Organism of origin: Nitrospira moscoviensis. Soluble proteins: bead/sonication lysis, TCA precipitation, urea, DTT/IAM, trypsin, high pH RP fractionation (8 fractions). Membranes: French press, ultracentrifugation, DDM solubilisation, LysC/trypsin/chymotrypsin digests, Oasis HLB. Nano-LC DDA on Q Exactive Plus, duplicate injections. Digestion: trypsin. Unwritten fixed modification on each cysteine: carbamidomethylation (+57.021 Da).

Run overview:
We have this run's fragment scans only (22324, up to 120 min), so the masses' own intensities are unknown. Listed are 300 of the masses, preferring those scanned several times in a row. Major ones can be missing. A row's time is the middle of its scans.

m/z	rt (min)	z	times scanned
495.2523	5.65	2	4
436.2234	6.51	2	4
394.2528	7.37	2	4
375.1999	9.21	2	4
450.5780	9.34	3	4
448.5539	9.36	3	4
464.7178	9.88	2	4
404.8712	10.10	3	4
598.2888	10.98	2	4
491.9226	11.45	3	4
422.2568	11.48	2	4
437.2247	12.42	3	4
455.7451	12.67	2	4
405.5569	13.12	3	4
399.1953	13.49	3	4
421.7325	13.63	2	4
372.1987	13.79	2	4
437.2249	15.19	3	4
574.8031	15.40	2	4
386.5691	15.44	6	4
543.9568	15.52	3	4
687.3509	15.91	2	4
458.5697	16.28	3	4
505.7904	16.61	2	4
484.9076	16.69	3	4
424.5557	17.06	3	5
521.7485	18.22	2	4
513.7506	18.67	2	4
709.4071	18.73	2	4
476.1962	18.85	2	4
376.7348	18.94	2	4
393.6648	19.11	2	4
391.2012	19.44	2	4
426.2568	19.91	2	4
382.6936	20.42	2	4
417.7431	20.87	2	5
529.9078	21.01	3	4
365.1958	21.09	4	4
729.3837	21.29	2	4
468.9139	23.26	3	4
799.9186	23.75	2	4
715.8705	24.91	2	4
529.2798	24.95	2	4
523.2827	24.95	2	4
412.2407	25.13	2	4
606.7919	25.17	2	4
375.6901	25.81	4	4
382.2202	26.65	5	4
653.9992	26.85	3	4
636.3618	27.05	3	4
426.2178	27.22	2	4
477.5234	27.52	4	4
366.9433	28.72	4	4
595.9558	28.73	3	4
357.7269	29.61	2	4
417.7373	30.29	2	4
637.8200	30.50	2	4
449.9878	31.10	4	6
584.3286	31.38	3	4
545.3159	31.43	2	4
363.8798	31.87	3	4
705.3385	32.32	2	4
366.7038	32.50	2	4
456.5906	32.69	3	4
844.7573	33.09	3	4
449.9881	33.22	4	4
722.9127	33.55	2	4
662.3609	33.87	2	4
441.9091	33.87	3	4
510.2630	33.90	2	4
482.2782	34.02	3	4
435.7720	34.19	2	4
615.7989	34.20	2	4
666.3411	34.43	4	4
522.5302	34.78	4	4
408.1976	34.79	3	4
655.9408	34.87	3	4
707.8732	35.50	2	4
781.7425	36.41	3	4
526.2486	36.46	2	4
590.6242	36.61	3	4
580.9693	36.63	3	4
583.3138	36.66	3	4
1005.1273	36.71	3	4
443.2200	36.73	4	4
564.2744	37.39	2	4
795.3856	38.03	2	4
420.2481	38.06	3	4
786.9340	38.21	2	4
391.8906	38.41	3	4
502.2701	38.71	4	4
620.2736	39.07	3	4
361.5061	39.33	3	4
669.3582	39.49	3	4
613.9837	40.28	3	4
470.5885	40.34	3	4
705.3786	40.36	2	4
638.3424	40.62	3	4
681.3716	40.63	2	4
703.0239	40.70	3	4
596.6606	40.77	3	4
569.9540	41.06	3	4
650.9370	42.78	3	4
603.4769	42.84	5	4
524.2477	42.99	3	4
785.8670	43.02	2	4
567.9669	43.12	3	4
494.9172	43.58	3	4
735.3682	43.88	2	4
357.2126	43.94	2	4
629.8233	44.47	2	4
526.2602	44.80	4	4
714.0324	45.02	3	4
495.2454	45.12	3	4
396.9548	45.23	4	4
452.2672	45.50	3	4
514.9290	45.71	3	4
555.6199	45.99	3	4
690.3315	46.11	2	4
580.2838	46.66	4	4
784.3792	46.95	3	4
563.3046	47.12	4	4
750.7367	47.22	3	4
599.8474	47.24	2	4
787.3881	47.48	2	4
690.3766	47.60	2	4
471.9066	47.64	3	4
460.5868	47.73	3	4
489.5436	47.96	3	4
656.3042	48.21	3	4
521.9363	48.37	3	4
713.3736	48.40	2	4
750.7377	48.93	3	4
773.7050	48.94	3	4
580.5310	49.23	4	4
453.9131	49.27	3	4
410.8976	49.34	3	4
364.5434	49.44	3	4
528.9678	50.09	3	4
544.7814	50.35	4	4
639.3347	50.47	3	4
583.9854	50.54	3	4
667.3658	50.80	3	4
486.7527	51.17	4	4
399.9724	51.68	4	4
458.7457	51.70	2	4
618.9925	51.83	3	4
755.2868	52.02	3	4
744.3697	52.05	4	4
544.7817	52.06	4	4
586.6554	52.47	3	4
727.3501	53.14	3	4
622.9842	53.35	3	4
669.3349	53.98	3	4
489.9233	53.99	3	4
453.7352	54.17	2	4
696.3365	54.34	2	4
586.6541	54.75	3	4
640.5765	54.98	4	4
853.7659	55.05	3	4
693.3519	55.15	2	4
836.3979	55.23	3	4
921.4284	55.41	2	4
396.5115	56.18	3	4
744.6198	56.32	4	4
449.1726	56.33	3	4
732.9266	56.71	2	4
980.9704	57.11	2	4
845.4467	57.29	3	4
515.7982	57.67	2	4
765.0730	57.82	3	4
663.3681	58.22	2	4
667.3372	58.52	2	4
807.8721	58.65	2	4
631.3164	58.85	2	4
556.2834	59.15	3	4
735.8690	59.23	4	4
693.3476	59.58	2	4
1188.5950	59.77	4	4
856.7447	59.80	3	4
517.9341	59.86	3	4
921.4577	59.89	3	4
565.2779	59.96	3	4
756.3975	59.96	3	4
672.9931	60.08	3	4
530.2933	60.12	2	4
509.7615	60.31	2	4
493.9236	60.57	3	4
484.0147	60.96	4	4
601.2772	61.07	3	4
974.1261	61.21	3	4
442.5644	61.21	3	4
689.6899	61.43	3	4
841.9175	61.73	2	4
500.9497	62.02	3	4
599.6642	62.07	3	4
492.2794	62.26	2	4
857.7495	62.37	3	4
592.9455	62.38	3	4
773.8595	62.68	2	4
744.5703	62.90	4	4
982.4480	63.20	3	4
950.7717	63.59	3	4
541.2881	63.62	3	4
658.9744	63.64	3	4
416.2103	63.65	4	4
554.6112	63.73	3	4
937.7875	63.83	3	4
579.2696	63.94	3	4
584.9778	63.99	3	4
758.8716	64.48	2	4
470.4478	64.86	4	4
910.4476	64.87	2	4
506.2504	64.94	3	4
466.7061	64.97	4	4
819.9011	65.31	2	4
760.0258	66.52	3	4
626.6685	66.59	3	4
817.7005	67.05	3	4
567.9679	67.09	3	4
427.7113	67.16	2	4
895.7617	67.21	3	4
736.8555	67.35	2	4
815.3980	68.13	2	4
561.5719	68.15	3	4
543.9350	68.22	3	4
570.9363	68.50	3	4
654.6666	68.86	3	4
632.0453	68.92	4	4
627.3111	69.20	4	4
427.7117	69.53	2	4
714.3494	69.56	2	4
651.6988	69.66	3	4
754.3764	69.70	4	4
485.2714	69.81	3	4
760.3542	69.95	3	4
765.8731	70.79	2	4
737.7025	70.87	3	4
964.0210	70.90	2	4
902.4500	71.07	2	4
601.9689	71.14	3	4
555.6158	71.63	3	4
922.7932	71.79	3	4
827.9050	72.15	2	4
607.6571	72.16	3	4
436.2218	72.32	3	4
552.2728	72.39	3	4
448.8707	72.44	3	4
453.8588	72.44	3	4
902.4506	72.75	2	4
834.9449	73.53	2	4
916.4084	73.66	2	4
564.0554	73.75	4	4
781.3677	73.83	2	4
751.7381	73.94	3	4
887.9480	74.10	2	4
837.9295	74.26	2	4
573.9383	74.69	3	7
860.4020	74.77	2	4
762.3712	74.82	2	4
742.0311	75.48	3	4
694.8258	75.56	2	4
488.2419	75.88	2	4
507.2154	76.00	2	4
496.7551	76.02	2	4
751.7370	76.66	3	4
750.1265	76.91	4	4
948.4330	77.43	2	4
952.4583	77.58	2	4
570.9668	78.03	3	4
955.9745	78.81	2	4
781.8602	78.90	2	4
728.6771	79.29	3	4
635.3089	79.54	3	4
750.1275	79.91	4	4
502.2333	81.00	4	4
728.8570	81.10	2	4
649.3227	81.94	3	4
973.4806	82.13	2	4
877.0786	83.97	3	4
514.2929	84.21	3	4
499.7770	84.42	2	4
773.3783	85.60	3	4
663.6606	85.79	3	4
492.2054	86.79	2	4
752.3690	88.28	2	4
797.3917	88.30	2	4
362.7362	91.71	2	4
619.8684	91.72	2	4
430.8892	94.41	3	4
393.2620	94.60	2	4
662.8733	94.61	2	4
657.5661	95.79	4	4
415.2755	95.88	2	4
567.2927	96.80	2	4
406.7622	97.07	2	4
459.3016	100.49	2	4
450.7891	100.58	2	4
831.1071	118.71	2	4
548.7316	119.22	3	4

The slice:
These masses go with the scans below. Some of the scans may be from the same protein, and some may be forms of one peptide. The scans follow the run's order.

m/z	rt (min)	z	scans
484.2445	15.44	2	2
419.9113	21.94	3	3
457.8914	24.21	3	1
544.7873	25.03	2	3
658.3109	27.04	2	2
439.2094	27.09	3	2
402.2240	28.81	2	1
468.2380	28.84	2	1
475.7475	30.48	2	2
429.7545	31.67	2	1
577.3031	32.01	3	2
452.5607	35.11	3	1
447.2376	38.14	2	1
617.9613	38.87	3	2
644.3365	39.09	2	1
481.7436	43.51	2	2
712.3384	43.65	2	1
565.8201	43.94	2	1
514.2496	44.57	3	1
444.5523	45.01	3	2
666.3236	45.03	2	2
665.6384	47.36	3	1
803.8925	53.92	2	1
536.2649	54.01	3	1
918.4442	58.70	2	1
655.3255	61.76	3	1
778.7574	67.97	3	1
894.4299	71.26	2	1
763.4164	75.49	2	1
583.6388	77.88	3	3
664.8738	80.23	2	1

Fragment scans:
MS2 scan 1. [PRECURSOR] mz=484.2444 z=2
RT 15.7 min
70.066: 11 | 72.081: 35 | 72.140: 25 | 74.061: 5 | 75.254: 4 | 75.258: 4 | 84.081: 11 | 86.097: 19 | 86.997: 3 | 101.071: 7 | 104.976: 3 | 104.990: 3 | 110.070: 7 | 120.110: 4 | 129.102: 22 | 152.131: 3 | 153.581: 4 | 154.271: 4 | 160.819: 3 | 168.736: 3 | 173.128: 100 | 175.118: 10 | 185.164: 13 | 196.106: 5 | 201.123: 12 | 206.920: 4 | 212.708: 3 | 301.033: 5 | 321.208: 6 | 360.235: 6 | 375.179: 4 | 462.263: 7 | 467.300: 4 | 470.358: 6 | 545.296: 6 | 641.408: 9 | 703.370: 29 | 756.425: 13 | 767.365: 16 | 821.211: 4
Assignments:
immonium V: 72.081
a1: 74.061
immonium L/I: 86.097
a2: 173.128
y1: 175.118
b2: 201.123
y7-H2O++: 375.179
y4: 462.263
y7-CH4SO: 703.370
y7: 767.365
Best match: TVGTM[+15.9949]LSSR (very likely)

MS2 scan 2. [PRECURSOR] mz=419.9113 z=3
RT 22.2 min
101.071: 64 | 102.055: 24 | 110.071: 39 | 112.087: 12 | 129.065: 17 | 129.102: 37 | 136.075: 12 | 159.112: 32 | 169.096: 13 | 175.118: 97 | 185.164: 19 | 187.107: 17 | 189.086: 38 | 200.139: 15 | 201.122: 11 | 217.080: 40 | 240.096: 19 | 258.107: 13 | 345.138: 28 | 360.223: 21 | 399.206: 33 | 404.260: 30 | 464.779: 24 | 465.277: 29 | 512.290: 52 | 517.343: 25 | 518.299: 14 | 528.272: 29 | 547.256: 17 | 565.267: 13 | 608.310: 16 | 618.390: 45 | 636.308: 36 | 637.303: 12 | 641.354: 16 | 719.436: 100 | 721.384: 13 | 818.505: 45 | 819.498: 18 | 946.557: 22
Assignments:
immonium E: 102.055
immonium R-NH3: 112.087
y1: 175.118
y3: 404.260
y4: 518.299
b4: 528.272
b5: 641.354
Best match: RLEELVNTKR (near certain)

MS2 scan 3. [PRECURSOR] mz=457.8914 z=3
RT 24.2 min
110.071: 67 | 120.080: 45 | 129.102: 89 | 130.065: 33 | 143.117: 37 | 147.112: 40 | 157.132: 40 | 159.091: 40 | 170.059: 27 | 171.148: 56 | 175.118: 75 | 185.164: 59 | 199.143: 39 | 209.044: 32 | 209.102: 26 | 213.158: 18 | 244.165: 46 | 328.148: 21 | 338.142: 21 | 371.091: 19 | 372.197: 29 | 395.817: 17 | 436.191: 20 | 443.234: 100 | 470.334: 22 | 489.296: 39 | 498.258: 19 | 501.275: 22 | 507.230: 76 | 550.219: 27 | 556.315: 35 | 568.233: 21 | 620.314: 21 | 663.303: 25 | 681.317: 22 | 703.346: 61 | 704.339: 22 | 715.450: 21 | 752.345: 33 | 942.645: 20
Assignments:
immonium H: 110.071
y1: 175.118
b3: 338.142
y3-CH4SO: 372.197
y3: 436.191
y4-CH4SO: 443.234
y4: 507.230
b5-H2O: 550.219
y5-CH4SO: 556.315
b5: 568.233
y5: 620.314
b6-H2O: 663.303
b6: 681.317
b7: 752.345
Best match: EAHETLAIAM[+15.9949]NR (near certain)

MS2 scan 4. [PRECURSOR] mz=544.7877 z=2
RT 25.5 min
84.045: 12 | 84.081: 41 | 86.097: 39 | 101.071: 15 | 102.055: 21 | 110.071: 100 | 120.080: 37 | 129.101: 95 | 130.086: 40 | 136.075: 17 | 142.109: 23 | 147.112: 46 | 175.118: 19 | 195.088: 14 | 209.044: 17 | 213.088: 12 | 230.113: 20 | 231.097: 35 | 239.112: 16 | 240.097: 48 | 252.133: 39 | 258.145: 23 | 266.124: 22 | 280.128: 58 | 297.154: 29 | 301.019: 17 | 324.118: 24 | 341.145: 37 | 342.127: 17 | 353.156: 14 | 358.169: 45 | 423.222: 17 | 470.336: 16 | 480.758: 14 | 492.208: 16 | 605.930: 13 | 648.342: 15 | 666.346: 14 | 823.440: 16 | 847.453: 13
Assignments:
immonium E-H2O: 84.045
immonium K-NH3: 84.081
immonium L/I: 86.097
a2: 101.071
immonium E: 102.055
immonium H: 110.071
immonium F: 120.080
y1-H2O: 129.101
y1-NH3: 130.086
y1: 147.112
y2-H2O: 258.145
b3: 266.124
b4: 353.156
y3: 423.222
y8++: 480.758
b7-H2O: 648.342
b7: 666.346
y7: 823.440
Best match: AGHSVTLFEK (near certain)

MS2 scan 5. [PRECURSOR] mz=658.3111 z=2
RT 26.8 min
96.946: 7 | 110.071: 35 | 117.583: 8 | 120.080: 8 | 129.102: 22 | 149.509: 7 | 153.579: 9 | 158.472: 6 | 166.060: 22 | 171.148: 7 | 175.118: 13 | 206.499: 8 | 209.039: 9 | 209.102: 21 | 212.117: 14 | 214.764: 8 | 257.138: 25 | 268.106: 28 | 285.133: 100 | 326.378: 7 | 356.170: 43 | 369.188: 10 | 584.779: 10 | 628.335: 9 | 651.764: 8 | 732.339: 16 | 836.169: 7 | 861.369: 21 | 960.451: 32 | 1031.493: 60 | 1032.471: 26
Assignments:
immonium H: 110.071
immonium F: 120.080
y1: 175.118
internal-HA: 209.102
a2: 257.138
b2: 285.133
b3: 356.170
y3-NH3: 369.188
y10++: 584.779
y6: 732.339
y8: 960.451
y9: 1031.493
Best match: FHAVETNMPNR (near certain)

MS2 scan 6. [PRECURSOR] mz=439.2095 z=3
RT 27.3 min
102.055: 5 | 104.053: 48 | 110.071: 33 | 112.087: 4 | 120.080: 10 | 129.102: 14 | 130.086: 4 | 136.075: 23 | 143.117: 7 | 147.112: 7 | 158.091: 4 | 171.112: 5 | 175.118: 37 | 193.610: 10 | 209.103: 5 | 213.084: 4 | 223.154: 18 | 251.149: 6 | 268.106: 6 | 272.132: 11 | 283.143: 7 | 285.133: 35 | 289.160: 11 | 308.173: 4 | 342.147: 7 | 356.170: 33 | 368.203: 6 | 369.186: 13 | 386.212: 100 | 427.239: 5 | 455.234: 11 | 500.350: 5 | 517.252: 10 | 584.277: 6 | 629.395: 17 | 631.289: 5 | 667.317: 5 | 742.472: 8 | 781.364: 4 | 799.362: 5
The same neutral mass as scan 5, at another charge and at about the same time. The peaks in common include that scan's b2, b3 and y1.
Assignments:
immonium E: 102.055
immonium M: 104.053
immonium H: 110.071
immonium R-NH3: 112.087
immonium F: 120.080
internal-AV-CO: 143.117
y1-NH3: 158.091
internal-AV: 171.112
y1: 175.118
y3++: 193.610
internal-HA: 209.103
y2-NH3: 272.132
b2: 285.133
y2: 289.160
b3: 356.170
y3-H2O: 368.203
y3-NH3: 369.186
y3: 386.212
b4: 455.234
y4: 517.252
b5: 584.277
y5: 631.289
b6-H2O: 667.317
b7-H2O: 781.364
b7: 799.362
Best match: FHAVETNMPNR (near certain)

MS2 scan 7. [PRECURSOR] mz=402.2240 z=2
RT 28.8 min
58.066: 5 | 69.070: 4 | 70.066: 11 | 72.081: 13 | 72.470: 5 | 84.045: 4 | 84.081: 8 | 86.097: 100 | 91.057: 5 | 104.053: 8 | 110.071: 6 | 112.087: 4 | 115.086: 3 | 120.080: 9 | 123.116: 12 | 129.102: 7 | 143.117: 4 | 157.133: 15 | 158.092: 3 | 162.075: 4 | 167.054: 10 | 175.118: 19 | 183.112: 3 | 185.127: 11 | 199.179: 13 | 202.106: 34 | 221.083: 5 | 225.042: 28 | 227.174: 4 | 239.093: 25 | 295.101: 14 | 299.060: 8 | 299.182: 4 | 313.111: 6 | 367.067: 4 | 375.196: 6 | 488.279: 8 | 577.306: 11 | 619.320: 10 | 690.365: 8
Assignments:
immonium E-H2O: 84.045
immonium L/I: 86.097
immonium M: 104.053
immonium R-NH3: 112.087
a2: 157.133
y1-NH3: 158.092
y1: 175.118
b2: 185.127
y3: 375.196
y4: 488.279
y5: 619.320
Best match: IAMLAER (near certain)

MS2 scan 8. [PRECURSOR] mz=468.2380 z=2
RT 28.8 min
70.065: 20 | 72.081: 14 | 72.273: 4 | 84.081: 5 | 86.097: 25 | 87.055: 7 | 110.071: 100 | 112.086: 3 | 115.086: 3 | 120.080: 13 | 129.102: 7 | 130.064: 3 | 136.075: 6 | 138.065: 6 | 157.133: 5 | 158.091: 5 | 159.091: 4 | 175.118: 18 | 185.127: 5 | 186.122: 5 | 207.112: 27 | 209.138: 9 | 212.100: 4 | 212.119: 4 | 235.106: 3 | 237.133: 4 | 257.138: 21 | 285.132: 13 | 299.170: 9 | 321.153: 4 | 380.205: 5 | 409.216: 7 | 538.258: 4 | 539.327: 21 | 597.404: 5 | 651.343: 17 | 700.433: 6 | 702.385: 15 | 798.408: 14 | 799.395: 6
Assignments:
immonium L/I: 86.097
immonium H: 110.071
immonium R-NH3: 112.086
immonium F: 120.080
immonium Y: 136.075
y1-NH3: 158.091
y1: 175.118
internal-AY-CO: 207.112
internal-AY: 235.106
a2: 257.138
b2: 285.132
y2-NH3: 321.153
b3-H2O: 380.205
y3: 409.216
y4: 538.258
y5: 651.343
y6: 798.408
Best match: HFLEAYR (near certain)

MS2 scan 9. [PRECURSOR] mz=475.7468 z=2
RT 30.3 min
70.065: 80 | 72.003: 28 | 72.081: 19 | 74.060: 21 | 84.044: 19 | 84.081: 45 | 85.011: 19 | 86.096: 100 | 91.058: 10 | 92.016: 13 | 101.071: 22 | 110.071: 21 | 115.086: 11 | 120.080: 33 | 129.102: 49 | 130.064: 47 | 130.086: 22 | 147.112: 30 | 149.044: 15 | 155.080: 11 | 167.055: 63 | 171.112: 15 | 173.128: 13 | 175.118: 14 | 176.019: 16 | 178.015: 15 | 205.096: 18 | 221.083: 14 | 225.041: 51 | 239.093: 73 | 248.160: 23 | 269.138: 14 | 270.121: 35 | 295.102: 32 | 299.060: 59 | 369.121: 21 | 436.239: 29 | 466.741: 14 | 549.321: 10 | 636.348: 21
Assignments:
immonium T: 74.060
immonium Q-NH3: 84.044
immonium K-NH3: 84.081
immonium L/I: 86.096
a1: 101.071
y1-H2O: 129.102
y1-NH3: 130.086
y1: 147.112
y2: 248.160
y4: 436.239
parent-H2O++: 466.741
y5: 549.321
y6: 636.348
Best match: QWSISTTK (near certain)

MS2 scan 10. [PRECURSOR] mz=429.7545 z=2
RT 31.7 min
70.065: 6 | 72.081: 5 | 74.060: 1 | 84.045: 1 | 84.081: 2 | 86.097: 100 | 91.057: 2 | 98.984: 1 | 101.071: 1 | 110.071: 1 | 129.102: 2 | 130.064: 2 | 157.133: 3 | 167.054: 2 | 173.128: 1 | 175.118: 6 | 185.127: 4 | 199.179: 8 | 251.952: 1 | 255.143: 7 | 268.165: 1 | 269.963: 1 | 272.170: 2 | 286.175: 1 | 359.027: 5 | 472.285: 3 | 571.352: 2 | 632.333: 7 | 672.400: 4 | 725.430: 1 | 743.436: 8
Assignments:
immonium T: 74.060
immonium L/I: 86.097
y1: 175.118
a2: 199.179
internal-ATL-H2O: 268.165
internal-ATL: 286.175
y6: 632.333
Best match: LIGATLDR (likely)

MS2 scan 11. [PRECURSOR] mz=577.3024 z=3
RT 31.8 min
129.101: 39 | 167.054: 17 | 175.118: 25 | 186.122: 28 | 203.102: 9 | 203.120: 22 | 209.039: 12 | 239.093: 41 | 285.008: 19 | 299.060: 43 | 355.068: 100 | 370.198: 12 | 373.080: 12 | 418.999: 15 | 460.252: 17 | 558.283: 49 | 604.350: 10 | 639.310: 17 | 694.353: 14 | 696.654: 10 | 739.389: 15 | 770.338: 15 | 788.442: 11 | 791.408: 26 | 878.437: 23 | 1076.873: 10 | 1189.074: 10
Assignments:
y1: 175.118
a2: 186.122
b6++: 370.198
y4: 460.252
y6: 694.353
b6: 739.389
y7: 791.408
y8: 878.437
Best match: NVKPYHISPYAPTSR (very likely)

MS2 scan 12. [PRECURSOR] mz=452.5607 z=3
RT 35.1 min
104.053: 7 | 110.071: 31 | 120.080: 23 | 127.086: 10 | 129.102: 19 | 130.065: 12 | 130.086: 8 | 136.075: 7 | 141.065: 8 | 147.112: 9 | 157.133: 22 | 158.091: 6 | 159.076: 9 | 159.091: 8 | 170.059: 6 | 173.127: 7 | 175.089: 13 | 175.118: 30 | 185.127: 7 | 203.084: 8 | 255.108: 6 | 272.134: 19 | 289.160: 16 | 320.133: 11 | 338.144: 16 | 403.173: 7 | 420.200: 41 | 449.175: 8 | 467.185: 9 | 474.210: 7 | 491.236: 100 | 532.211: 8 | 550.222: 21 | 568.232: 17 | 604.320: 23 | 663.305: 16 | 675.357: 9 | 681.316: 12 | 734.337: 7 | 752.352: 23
Relative to scan 3, the neutral mass is about 15.99 Da lighter. The peaks in common include scan 3's b3, b5, b6, b7 and y1. Shifted by that mass: that scan's y3 to 420.200, y4 to 491.236, y5 to 604.320.
Assignments:
immonium M: 104.053
immonium H: 110.071
internal-LA-CO: 157.133
y1-NH3: 158.091
internal-AM-CO: 175.089
y1: 175.118
internal-LA: 185.127
internal-AM: 203.084
y2-NH3: 272.134
y2: 289.160
b3-H2O: 320.133
b3: 338.144
y3-NH3: 403.173
y3: 420.200
b4-H2O: 449.175
b4: 467.185
y4-NH3: 474.210
y4: 491.236
b5-H2O: 550.222
b5: 568.232
y5: 604.320
b6-H2O: 663.305
y6: 675.357
b6: 681.316
b7-H2O: 734.337
b7: 752.352
Best match: EAHETLAIAMNR (near certain)

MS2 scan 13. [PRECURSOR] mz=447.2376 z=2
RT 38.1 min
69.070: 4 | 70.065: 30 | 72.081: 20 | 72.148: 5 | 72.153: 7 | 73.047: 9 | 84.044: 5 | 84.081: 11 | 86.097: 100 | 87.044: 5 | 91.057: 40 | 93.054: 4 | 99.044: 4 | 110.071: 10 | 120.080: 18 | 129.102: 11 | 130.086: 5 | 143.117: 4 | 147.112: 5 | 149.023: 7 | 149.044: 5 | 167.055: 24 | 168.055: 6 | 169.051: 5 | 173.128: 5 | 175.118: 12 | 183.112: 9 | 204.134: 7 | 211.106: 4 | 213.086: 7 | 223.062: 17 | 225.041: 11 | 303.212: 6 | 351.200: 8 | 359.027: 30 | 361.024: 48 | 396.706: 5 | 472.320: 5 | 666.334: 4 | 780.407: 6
Assignments:
immonium K-NH3: 84.081
immonium L/I: 86.097
immonium F: 120.080
y1-H2O: 129.102
y1-NH3: 130.086
y1: 147.112
y2: 204.134
b2-NH3: 211.106
y3: 351.200
y6: 666.334
Best match: LNSDLFGK (near certain)

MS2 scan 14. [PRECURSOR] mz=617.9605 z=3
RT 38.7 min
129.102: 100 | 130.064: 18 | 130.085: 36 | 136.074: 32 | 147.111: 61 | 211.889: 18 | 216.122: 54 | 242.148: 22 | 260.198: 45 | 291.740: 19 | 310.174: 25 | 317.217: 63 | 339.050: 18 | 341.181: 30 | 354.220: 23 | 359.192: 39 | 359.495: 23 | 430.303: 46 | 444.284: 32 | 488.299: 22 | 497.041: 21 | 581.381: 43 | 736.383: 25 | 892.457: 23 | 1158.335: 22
Assignments:
y1-H2O: 129.102
y1-NH3: 130.085
immonium Y: 136.074
y1: 147.111
b2: 242.148
y2: 310.174
y6: 736.383
Best match: IQGEHHNWNPDTIYK (very likely)

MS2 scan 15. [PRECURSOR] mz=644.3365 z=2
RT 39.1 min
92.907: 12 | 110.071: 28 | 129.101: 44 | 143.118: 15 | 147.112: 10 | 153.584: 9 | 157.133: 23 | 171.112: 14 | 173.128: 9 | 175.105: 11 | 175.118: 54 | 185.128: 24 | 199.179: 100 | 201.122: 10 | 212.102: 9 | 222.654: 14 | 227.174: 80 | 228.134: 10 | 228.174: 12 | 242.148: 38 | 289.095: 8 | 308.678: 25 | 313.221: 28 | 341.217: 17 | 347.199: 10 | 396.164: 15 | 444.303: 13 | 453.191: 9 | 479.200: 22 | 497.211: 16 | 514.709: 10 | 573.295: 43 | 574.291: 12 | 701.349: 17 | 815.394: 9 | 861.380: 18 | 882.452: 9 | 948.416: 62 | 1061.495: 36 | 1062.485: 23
Assignments:
internal-IS-CO: 173.128
y1: 175.118
a2: 199.179
internal-IS: 201.122
b2: 227.174
internal-CQ: 289.095
y3: 347.199
y5: 573.295
y6: 701.349
y7: 861.380
y8: 948.416
y9: 1061.495
Best match: LLISCQPETAR (near certain)

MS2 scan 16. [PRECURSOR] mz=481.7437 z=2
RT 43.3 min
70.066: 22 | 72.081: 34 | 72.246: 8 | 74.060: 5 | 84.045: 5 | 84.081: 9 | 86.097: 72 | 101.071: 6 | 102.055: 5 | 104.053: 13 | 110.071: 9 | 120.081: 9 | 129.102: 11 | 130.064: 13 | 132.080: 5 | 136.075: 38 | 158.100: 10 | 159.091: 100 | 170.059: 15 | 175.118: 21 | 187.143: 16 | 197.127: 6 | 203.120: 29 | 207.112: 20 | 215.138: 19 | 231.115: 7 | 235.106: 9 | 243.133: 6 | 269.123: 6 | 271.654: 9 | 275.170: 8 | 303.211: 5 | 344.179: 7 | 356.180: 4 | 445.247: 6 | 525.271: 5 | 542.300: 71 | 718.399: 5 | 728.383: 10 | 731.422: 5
Assignments:
immonium P: 70.066
immonium V: 72.081
immonium Y: 136.075
immonium W: 159.091
y1: 175.118
a2: 207.112
b2: 235.106
internal-PGN: 269.123
y5++: 271.654
y6-NH3++: 356.180
y4: 445.247
y5-NH3: 525.271
y5: 542.300
y6: 728.383
Best match: YAWPGNVR (near certain)

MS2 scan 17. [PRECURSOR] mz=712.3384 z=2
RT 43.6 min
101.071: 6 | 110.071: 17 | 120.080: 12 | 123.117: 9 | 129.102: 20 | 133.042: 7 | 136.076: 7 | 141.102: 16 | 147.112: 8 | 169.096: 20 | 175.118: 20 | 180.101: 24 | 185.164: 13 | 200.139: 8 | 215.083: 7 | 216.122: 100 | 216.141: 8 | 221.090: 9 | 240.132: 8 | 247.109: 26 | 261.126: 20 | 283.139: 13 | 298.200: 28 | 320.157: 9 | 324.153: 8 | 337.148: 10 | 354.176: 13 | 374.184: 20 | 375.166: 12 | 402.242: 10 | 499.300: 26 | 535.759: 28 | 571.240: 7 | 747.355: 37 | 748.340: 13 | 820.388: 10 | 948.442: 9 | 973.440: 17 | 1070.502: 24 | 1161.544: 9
Assignments:
immonium F: 120.080
immonium C(cam): 133.042
a2: 141.102
b2: 169.096
y1: 175.118
b3: 240.132
internal-PAN: 283.139
internal-PPE: 324.153
b4-NH3: 337.148
b4: 354.176
y6++: 374.184
y9++: 535.759
y6: 747.355
y8: 973.440
y9: 1070.502
Best match: APANPPEPPAFCR (near certain)

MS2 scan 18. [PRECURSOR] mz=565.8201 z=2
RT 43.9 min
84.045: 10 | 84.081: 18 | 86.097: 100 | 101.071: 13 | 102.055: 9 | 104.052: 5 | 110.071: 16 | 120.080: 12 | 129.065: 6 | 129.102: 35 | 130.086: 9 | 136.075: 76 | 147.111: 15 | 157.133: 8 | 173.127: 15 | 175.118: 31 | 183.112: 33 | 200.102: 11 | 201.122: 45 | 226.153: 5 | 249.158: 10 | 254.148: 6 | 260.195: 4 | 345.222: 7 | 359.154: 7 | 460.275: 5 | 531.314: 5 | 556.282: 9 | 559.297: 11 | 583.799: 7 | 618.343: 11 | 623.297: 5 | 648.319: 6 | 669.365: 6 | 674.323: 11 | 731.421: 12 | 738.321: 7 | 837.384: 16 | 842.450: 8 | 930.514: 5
Assignments:
immonium E-H2O: 84.045
immonium K-NH3: 84.081
immonium L/I: 86.097
immonium Q: 101.071
immonium E: 102.055
y1-H2O: 129.102
y1-NH3: 130.086
y1: 147.111
a2: 173.127
b2-H2O: 183.112
internal-AQ: 200.102
b2: 201.122
b3-H2O: 254.148
y2: 260.195
internal-SAEA: 359.154
y4: 460.275
y5: 531.314
y6: 618.343
y7: 731.421
y8-NH3: 842.450
y9: 930.514
Best match: LSAQLSAEALK (near certain)

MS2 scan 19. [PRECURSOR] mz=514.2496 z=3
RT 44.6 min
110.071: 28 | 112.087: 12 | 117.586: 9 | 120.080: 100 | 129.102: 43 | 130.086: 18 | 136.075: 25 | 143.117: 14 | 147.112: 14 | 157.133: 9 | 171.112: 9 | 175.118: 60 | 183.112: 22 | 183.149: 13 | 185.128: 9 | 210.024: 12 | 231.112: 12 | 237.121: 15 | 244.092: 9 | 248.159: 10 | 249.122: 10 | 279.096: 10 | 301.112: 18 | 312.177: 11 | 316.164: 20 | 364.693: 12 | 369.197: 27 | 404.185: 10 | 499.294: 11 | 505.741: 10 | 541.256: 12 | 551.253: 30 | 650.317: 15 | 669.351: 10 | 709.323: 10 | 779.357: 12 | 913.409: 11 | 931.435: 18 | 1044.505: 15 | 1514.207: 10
Assignments:
immonium R-NH3: 112.087
immonium F: 120.080
y1: 175.118
b5-NH3++: 249.122
y3: 404.185
y8-NH3++: 505.741
y9-NH3++: 541.256
y4: 551.253
y5: 650.317
y6: 779.357
Best match: KGQEATFEVFNDR (very likely)

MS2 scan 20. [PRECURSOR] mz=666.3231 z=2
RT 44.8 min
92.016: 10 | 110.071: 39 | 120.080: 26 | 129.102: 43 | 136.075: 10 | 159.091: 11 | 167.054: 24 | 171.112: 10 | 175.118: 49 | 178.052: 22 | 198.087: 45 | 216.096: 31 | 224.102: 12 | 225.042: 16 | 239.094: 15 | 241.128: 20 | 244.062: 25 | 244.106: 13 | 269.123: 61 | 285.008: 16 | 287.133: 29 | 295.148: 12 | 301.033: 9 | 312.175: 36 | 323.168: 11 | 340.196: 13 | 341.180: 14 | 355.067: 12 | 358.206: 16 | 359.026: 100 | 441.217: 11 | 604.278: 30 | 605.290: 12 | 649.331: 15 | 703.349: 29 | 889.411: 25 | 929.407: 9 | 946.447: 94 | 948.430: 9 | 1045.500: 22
Assignments:
immonium H: 110.071
immonium Y: 136.075
immonium W: 159.091
internal-AV: 171.112
y1: 175.118
b3-H2O: 198.087
b3: 216.096
internal-GW: 244.106
b4-H2O: 269.123
b4: 287.133
y2-NH3: 295.148
y2: 312.175
y3: 441.217
y4: 604.278
y5: 703.349
y7: 946.447
Best match: AGSAVGWVYEHR (near certain)

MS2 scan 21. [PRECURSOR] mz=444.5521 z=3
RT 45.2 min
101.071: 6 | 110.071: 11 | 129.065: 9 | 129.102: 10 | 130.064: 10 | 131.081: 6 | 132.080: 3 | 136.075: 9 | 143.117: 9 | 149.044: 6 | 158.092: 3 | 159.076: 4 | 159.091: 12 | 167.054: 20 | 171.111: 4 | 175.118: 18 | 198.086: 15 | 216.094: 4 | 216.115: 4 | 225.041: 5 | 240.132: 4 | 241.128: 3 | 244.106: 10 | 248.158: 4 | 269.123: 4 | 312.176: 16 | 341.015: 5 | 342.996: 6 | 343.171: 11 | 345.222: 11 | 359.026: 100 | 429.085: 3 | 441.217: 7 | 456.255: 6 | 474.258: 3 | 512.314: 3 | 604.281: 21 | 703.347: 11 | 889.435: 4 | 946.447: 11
Same neutral mass as scan 20, at another charge and at about the same time. Recurring here: scan 20's b3, y1, y2, y3, y4, y5 and y7.
Assignments:
a2: 101.071
immonium H: 110.071
b2: 129.065
internal-SA-CO: 131.081
immonium Y: 136.075
internal-AV-CO: 143.117
y1-NH3: 158.092
internal-SA: 159.076
immonium W: 159.091
internal-AV: 171.111
y1: 175.118
b3-H2O: 198.086
b3: 216.094
internal-GW: 244.106
b4-H2O: 269.123
y2: 312.176
y5-H2O++: 343.171
y3: 441.217
y4: 604.281
y5: 703.347
y7: 946.447
Best match: AGSAVGWVYEHR (near certain)

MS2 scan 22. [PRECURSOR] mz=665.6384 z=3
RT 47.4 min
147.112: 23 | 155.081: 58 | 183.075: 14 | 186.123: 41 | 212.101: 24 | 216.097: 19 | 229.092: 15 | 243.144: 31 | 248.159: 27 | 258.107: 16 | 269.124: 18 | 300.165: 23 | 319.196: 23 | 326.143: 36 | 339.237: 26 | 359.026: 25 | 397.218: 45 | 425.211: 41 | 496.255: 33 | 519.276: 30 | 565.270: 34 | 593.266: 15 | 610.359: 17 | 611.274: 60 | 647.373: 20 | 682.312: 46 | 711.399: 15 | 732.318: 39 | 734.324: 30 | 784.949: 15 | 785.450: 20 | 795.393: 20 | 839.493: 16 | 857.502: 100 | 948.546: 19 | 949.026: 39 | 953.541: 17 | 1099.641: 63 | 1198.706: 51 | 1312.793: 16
Assignments:
b2-NH3: 183.075
y5: 732.318
y12++: 734.324
Best match: AQTNLPGTVDEHPNWCR (toss-up)

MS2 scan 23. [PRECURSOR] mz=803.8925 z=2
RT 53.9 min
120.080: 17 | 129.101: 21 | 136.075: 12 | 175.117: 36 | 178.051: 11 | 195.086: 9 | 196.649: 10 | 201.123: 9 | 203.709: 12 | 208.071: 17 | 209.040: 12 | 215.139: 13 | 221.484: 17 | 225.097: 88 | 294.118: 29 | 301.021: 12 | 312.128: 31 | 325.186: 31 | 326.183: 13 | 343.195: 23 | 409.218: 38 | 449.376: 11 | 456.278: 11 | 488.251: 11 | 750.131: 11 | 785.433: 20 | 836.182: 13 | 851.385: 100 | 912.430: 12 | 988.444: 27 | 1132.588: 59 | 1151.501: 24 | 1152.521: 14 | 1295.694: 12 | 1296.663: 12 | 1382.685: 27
Assignments:
immonium F: 120.080
immonium Y: 136.075
y1: 175.117
b4-H2O: 325.186
b4: 343.195
y3: 409.218
b5: 456.278
y7: 851.385
y8: 988.444
y9: 1151.501
Best match: AGITLYHPETDSFR (very likely)

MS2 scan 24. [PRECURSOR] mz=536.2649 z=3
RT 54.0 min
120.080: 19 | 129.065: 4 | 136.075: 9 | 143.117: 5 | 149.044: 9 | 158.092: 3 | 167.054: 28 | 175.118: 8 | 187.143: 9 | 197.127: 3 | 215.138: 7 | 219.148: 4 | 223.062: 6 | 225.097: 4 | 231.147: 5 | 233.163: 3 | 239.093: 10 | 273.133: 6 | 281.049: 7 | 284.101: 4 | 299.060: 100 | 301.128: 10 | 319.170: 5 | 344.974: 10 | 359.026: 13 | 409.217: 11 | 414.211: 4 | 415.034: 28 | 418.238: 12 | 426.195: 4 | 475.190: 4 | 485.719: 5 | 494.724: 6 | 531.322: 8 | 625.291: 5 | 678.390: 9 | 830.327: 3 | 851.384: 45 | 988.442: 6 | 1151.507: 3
The same neutral mass as scan 23, in a different charge state and at about the same time. Recurring here: scan 23's y1, y3, y7, y8 and y9.
Assignments:
immonium F: 120.080
b2: 129.065
immonium Y: 136.075
y1-NH3: 158.092
y1: 175.118
y3: 409.217
internal-LYH: 414.211
y7++: 426.195
y8-H2O++: 485.719
y8++: 494.724
y5: 625.291
y7: 851.384
y8: 988.442
y9: 1151.507
Best match: AGITLYHPETDSFR (near certain)

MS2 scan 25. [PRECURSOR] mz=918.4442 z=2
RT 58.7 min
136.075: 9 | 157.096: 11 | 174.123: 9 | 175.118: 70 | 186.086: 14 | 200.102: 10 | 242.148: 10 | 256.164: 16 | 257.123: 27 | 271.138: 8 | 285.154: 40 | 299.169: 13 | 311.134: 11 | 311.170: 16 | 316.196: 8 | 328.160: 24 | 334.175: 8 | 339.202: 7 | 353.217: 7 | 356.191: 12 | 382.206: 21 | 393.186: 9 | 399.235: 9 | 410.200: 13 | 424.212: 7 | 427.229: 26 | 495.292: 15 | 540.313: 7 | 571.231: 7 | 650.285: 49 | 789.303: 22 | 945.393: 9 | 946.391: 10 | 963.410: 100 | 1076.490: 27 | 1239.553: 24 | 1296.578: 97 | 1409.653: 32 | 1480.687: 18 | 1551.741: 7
Assignments:
immonium Y: 136.075
y1: 175.118
b2: 242.148
a5: 399.235
b5-NH3: 410.200
b5: 427.229
y10: 1409.653
Best match: QLAGGRCEVENQYRR (toss-up)

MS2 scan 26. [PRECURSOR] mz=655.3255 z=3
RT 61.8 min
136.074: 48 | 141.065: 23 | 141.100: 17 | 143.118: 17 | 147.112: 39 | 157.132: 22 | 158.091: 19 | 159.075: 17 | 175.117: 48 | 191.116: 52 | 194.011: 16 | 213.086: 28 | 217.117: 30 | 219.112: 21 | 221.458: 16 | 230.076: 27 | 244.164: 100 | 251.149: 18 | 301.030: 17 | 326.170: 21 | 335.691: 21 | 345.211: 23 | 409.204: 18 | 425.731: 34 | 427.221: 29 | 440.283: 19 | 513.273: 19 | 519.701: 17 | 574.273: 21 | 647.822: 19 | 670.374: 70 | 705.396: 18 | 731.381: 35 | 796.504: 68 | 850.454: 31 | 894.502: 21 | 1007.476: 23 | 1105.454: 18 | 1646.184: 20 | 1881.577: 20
Assignments:
y1: 147.112
a2: 191.116
b2: 219.112
y2: 244.164
internal-PDL: 326.170
y6++: 335.691
y3: 345.211
y4-H2O: 440.283
internal-LREN: 513.273
b10-H2O++: 574.273
y6: 670.374
b6: 731.381
Best match: AFLRENFEGTEPDLTPK (very likely)

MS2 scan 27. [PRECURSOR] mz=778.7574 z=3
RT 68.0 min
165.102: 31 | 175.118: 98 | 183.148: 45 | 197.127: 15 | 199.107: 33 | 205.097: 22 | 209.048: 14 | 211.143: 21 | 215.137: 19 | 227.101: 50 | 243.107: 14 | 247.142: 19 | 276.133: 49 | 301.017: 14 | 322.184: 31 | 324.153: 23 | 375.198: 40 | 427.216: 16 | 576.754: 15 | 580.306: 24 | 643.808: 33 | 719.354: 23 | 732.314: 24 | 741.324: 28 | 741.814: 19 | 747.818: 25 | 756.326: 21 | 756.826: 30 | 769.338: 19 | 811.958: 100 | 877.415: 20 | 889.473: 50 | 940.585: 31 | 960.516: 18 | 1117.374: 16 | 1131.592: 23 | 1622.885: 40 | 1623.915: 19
Assignments:
y1: 175.118
b2: 276.133
internal-PEP: 324.153
y14++: 811.958
y8: 940.585
y14: 1622.885
Best match: FQPEPIPLDEVEPAKEIVKR (toss-up)

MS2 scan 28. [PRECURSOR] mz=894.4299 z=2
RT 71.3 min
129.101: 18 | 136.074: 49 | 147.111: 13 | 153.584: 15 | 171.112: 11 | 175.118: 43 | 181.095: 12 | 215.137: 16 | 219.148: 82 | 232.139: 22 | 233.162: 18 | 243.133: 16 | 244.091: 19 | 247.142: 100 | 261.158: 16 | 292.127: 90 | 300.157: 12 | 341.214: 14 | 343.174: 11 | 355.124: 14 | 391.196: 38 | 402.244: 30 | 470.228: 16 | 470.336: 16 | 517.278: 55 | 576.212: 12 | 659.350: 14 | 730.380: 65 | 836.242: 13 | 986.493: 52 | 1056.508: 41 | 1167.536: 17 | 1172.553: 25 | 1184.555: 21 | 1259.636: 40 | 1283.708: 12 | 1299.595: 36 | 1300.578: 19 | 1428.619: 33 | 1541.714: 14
Assignments:
immonium Y: 136.074
internal-GL: 171.112
y1: 175.118
internal-LE-CO: 215.137
a2: 219.148
y2: 232.139
internal-FL-CO: 233.162
internal-LE: 243.133
internal-DQ: 244.091
b2: 247.142
internal-FL: 261.158
y4: 402.244
y6: 659.350
y7: 730.380
y9: 1056.508
y10-NH3: 1167.536
y10: 1184.555
y11: 1299.595
y12: 1428.619
y13: 1541.714
Best match: VFLEDQYYAQEGLGR (near certain)
Apparently also in the isolation window: YQVLLGEPGVTDPAAMK [z=2] - y1 147.111, b2 292.127, b3 391.196, y5 517.278, y10 986.493, y12 1172.553

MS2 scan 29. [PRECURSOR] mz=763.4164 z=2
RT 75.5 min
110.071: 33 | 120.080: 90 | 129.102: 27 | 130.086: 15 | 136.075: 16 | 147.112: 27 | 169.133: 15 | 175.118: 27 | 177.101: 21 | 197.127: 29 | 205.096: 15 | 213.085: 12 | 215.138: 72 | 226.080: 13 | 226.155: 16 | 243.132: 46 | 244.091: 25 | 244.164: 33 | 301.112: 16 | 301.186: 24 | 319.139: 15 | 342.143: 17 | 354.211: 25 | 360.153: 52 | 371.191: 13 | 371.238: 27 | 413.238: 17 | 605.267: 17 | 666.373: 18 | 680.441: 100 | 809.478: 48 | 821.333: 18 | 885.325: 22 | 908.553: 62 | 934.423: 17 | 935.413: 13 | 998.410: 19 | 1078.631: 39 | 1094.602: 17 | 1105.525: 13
Assignments:
immonium F: 120.080
y1: 175.118
a2: 177.101
b2: 205.096
internal-NEG: 301.112
b3: 319.139
y3-NH3: 354.211
y3: 371.238
y6: 680.441
y7: 809.478
y8: 908.553
Best match: GFNEGLVEPVLPVR (near certain)

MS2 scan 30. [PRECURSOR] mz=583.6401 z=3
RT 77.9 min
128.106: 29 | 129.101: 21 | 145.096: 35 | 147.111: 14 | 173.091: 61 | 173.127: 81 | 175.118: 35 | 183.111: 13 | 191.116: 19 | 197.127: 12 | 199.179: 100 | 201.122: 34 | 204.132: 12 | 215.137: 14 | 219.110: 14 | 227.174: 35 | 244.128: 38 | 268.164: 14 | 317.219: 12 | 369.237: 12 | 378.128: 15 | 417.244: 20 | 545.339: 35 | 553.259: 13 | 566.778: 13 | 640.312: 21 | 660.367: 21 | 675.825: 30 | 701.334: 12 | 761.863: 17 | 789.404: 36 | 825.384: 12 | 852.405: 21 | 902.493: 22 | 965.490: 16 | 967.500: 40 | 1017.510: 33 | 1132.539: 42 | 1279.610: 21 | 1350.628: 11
Assignments:
internal-TA-CO: 145.096
internal-TA: 173.091
y1: 175.118
internal-AF-CO: 191.116
internal-LT-H2O: 197.127
a2: 199.179
internal-LT: 215.137
internal-AF: 219.110
b2: 227.174
internal-DK: 244.128
internal-FDD: 378.128
y3: 417.244
y4: 545.339
y9++: 566.778
y10++: 640.312
y5: 660.367
y11++: 675.825
y13++: 761.863
y6: 789.404
y7: 902.493
y8: 1017.510
y9: 1132.539
y10: 1279.610
y11: 1350.628
Best match: ILTAAFDDLEDKIER (near certain)

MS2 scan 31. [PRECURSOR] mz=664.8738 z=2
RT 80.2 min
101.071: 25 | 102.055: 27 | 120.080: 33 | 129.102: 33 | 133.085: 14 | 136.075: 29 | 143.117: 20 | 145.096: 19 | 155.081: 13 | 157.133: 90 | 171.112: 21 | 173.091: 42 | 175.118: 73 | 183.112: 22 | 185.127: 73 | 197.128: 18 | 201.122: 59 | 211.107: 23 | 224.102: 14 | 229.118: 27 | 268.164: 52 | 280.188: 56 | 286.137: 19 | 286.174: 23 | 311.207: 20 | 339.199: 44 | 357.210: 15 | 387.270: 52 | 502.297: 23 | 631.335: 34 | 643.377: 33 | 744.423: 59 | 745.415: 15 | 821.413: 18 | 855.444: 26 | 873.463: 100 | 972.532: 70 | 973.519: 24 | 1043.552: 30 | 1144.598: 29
Assignments:
immonium E: 102.055
internal-AV-CO: 143.117
internal-TA-CO: 145.096
internal-TA-H2O: 155.081
a2: 157.133
internal-AV: 171.112
internal-TA: 173.091
y1: 175.118
b2: 185.127
internal-VE-CO: 201.122
internal-VE-H2O: 211.107
internal-VE: 229.118
b3-H2O: 268.164
b3: 286.174
b4-H2O: 339.199
b4: 357.210
y3: 387.270
y4: 502.297
y5: 631.335
y6: 744.423
y7-H2O: 855.444
y7: 873.463
y8: 972.532
Best match: ALTAVEIEDVLR (near certain)

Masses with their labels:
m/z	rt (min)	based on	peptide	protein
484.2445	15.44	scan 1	TVGTM[+15.9949]LSSR	gltB
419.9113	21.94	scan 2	RLEELVNTKR	CHASE3 domain-containing protein (A0A0K2GJ01)
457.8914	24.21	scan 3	EAHETLAIAM[+15.9949]NR	gltB
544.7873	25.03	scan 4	AGHSVTLFEK	gltD
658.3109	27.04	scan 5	FHAVETNMPNR	nifA
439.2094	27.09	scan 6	FHAVETNMPNR	nifA
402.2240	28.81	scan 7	IAMLAER	malQ
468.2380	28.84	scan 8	HFLEAYR	nifA
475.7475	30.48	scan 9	QWSISTTK	gltD
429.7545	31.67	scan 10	LIGATLDR (uncertain)	gltB, if the peptide is right
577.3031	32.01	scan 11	NVKPYHISPYAPTSR	malQ
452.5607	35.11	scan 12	EAHETLAIAMNR	gltB
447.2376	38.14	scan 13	LNSDLFGK	gltB
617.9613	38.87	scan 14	IQGEHHNWNPDTIYK	gltB
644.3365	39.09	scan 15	LLISCQPETAR	NFACT RNA-binding domain-containing protein (A0A0K2GGU2)
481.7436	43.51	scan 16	YAWPGNVR	nifA
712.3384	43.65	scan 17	APANPPEPPAFCR	NFACT RNA-binding domain-containing protein (A0A0K2GGU2)
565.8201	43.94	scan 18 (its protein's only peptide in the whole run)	LSAQLSAEALK	treZ (rests on one peptide)
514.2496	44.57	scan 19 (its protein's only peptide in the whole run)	KGQEATFEVFNDR	Uncharacterized protein (A0A0K2GC31) (rests on one peptide)
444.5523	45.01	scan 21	AGSAVGWVYEHR	nifA
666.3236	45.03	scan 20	AGSAVGWVYEHR	nifA
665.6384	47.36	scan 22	AQTNLPGTVDEHPNWCR (uncertain)	malQ, if the peptide is right
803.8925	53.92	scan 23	AGITLYHPETDSFR	nifA
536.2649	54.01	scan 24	AGITLYHPETDSFR	nifA
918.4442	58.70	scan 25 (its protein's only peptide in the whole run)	QLAGGRCEVENQYRR (uncertain)	hypD, if the peptide is right (rests on one peptide)
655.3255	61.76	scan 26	AFLRENFEGTEPDLTPK	malQ
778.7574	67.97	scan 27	FQPEPIPLDEVEPAKEIVKR (uncertain)	gltB, if the peptide is right
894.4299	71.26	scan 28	VFLEDQYYAQEGLGR	nifA
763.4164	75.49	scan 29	GFNEGLVEPVLPVR	gltD
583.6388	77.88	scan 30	ILTAAFDDLEDKIER	CHASE3 domain-containing protein (A0A0K2GJ01)
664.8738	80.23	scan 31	ALTAVEIEDVLR	NFACT RNA-binding domain-containing protein (A0A0K2GGU2)

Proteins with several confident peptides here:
- Scans 1, 3, 12, 13 and 14: 4 peptides of Glutamate synthase [NADPH] large chain (gltB, A0A0K2GHL8). These scans cover residues 275-282, 808-822, 893-904 and 1270-1278 of its 1506 residues. Scans 10 and 27 may belong here too.
- Scans 2 and 30: 2 peptides of CHASE3 domain-containing protein (NITMOv2_4532, A0A0K2GJ01). These scans cover residues 116-125 and 154-168 of its 213 residues.
- Scans 4, 9 and 29: 3 peptides of Glutamate synthase [NADPH] small chain (gltD, A0A0K2GGQ9). These scans cover residues 129-142, 167-176 and 350-357 of its 478 residues.
- Scans 5, 6, 8, 16, 20, 21, 23, 24 and 28: 6 peptides of Nif-specific regulatory protein NifA (nifA, A0A0K2GIZ6). These scans cover residues 44-68, 79-90, 103-117, 382-388 and 409-416 of its 508 residues.
- Scans 7, 11 and 26: 3 peptides of 4-alpha-glucanotransferase (malQ, A0A0K2G9G5). These scans cover residues 239-253, 316-332 and 635-641 of its 749 residues. Scan 22 may belong here too.
- Scans 15, 17 and 31: 3 peptides of NFACT RNA-binding domain-containing protein (NITMOv2_3667, A0A0K2GGU2). These scans cover residues 2-13, 48-58 and 65-77 of its 478 residues.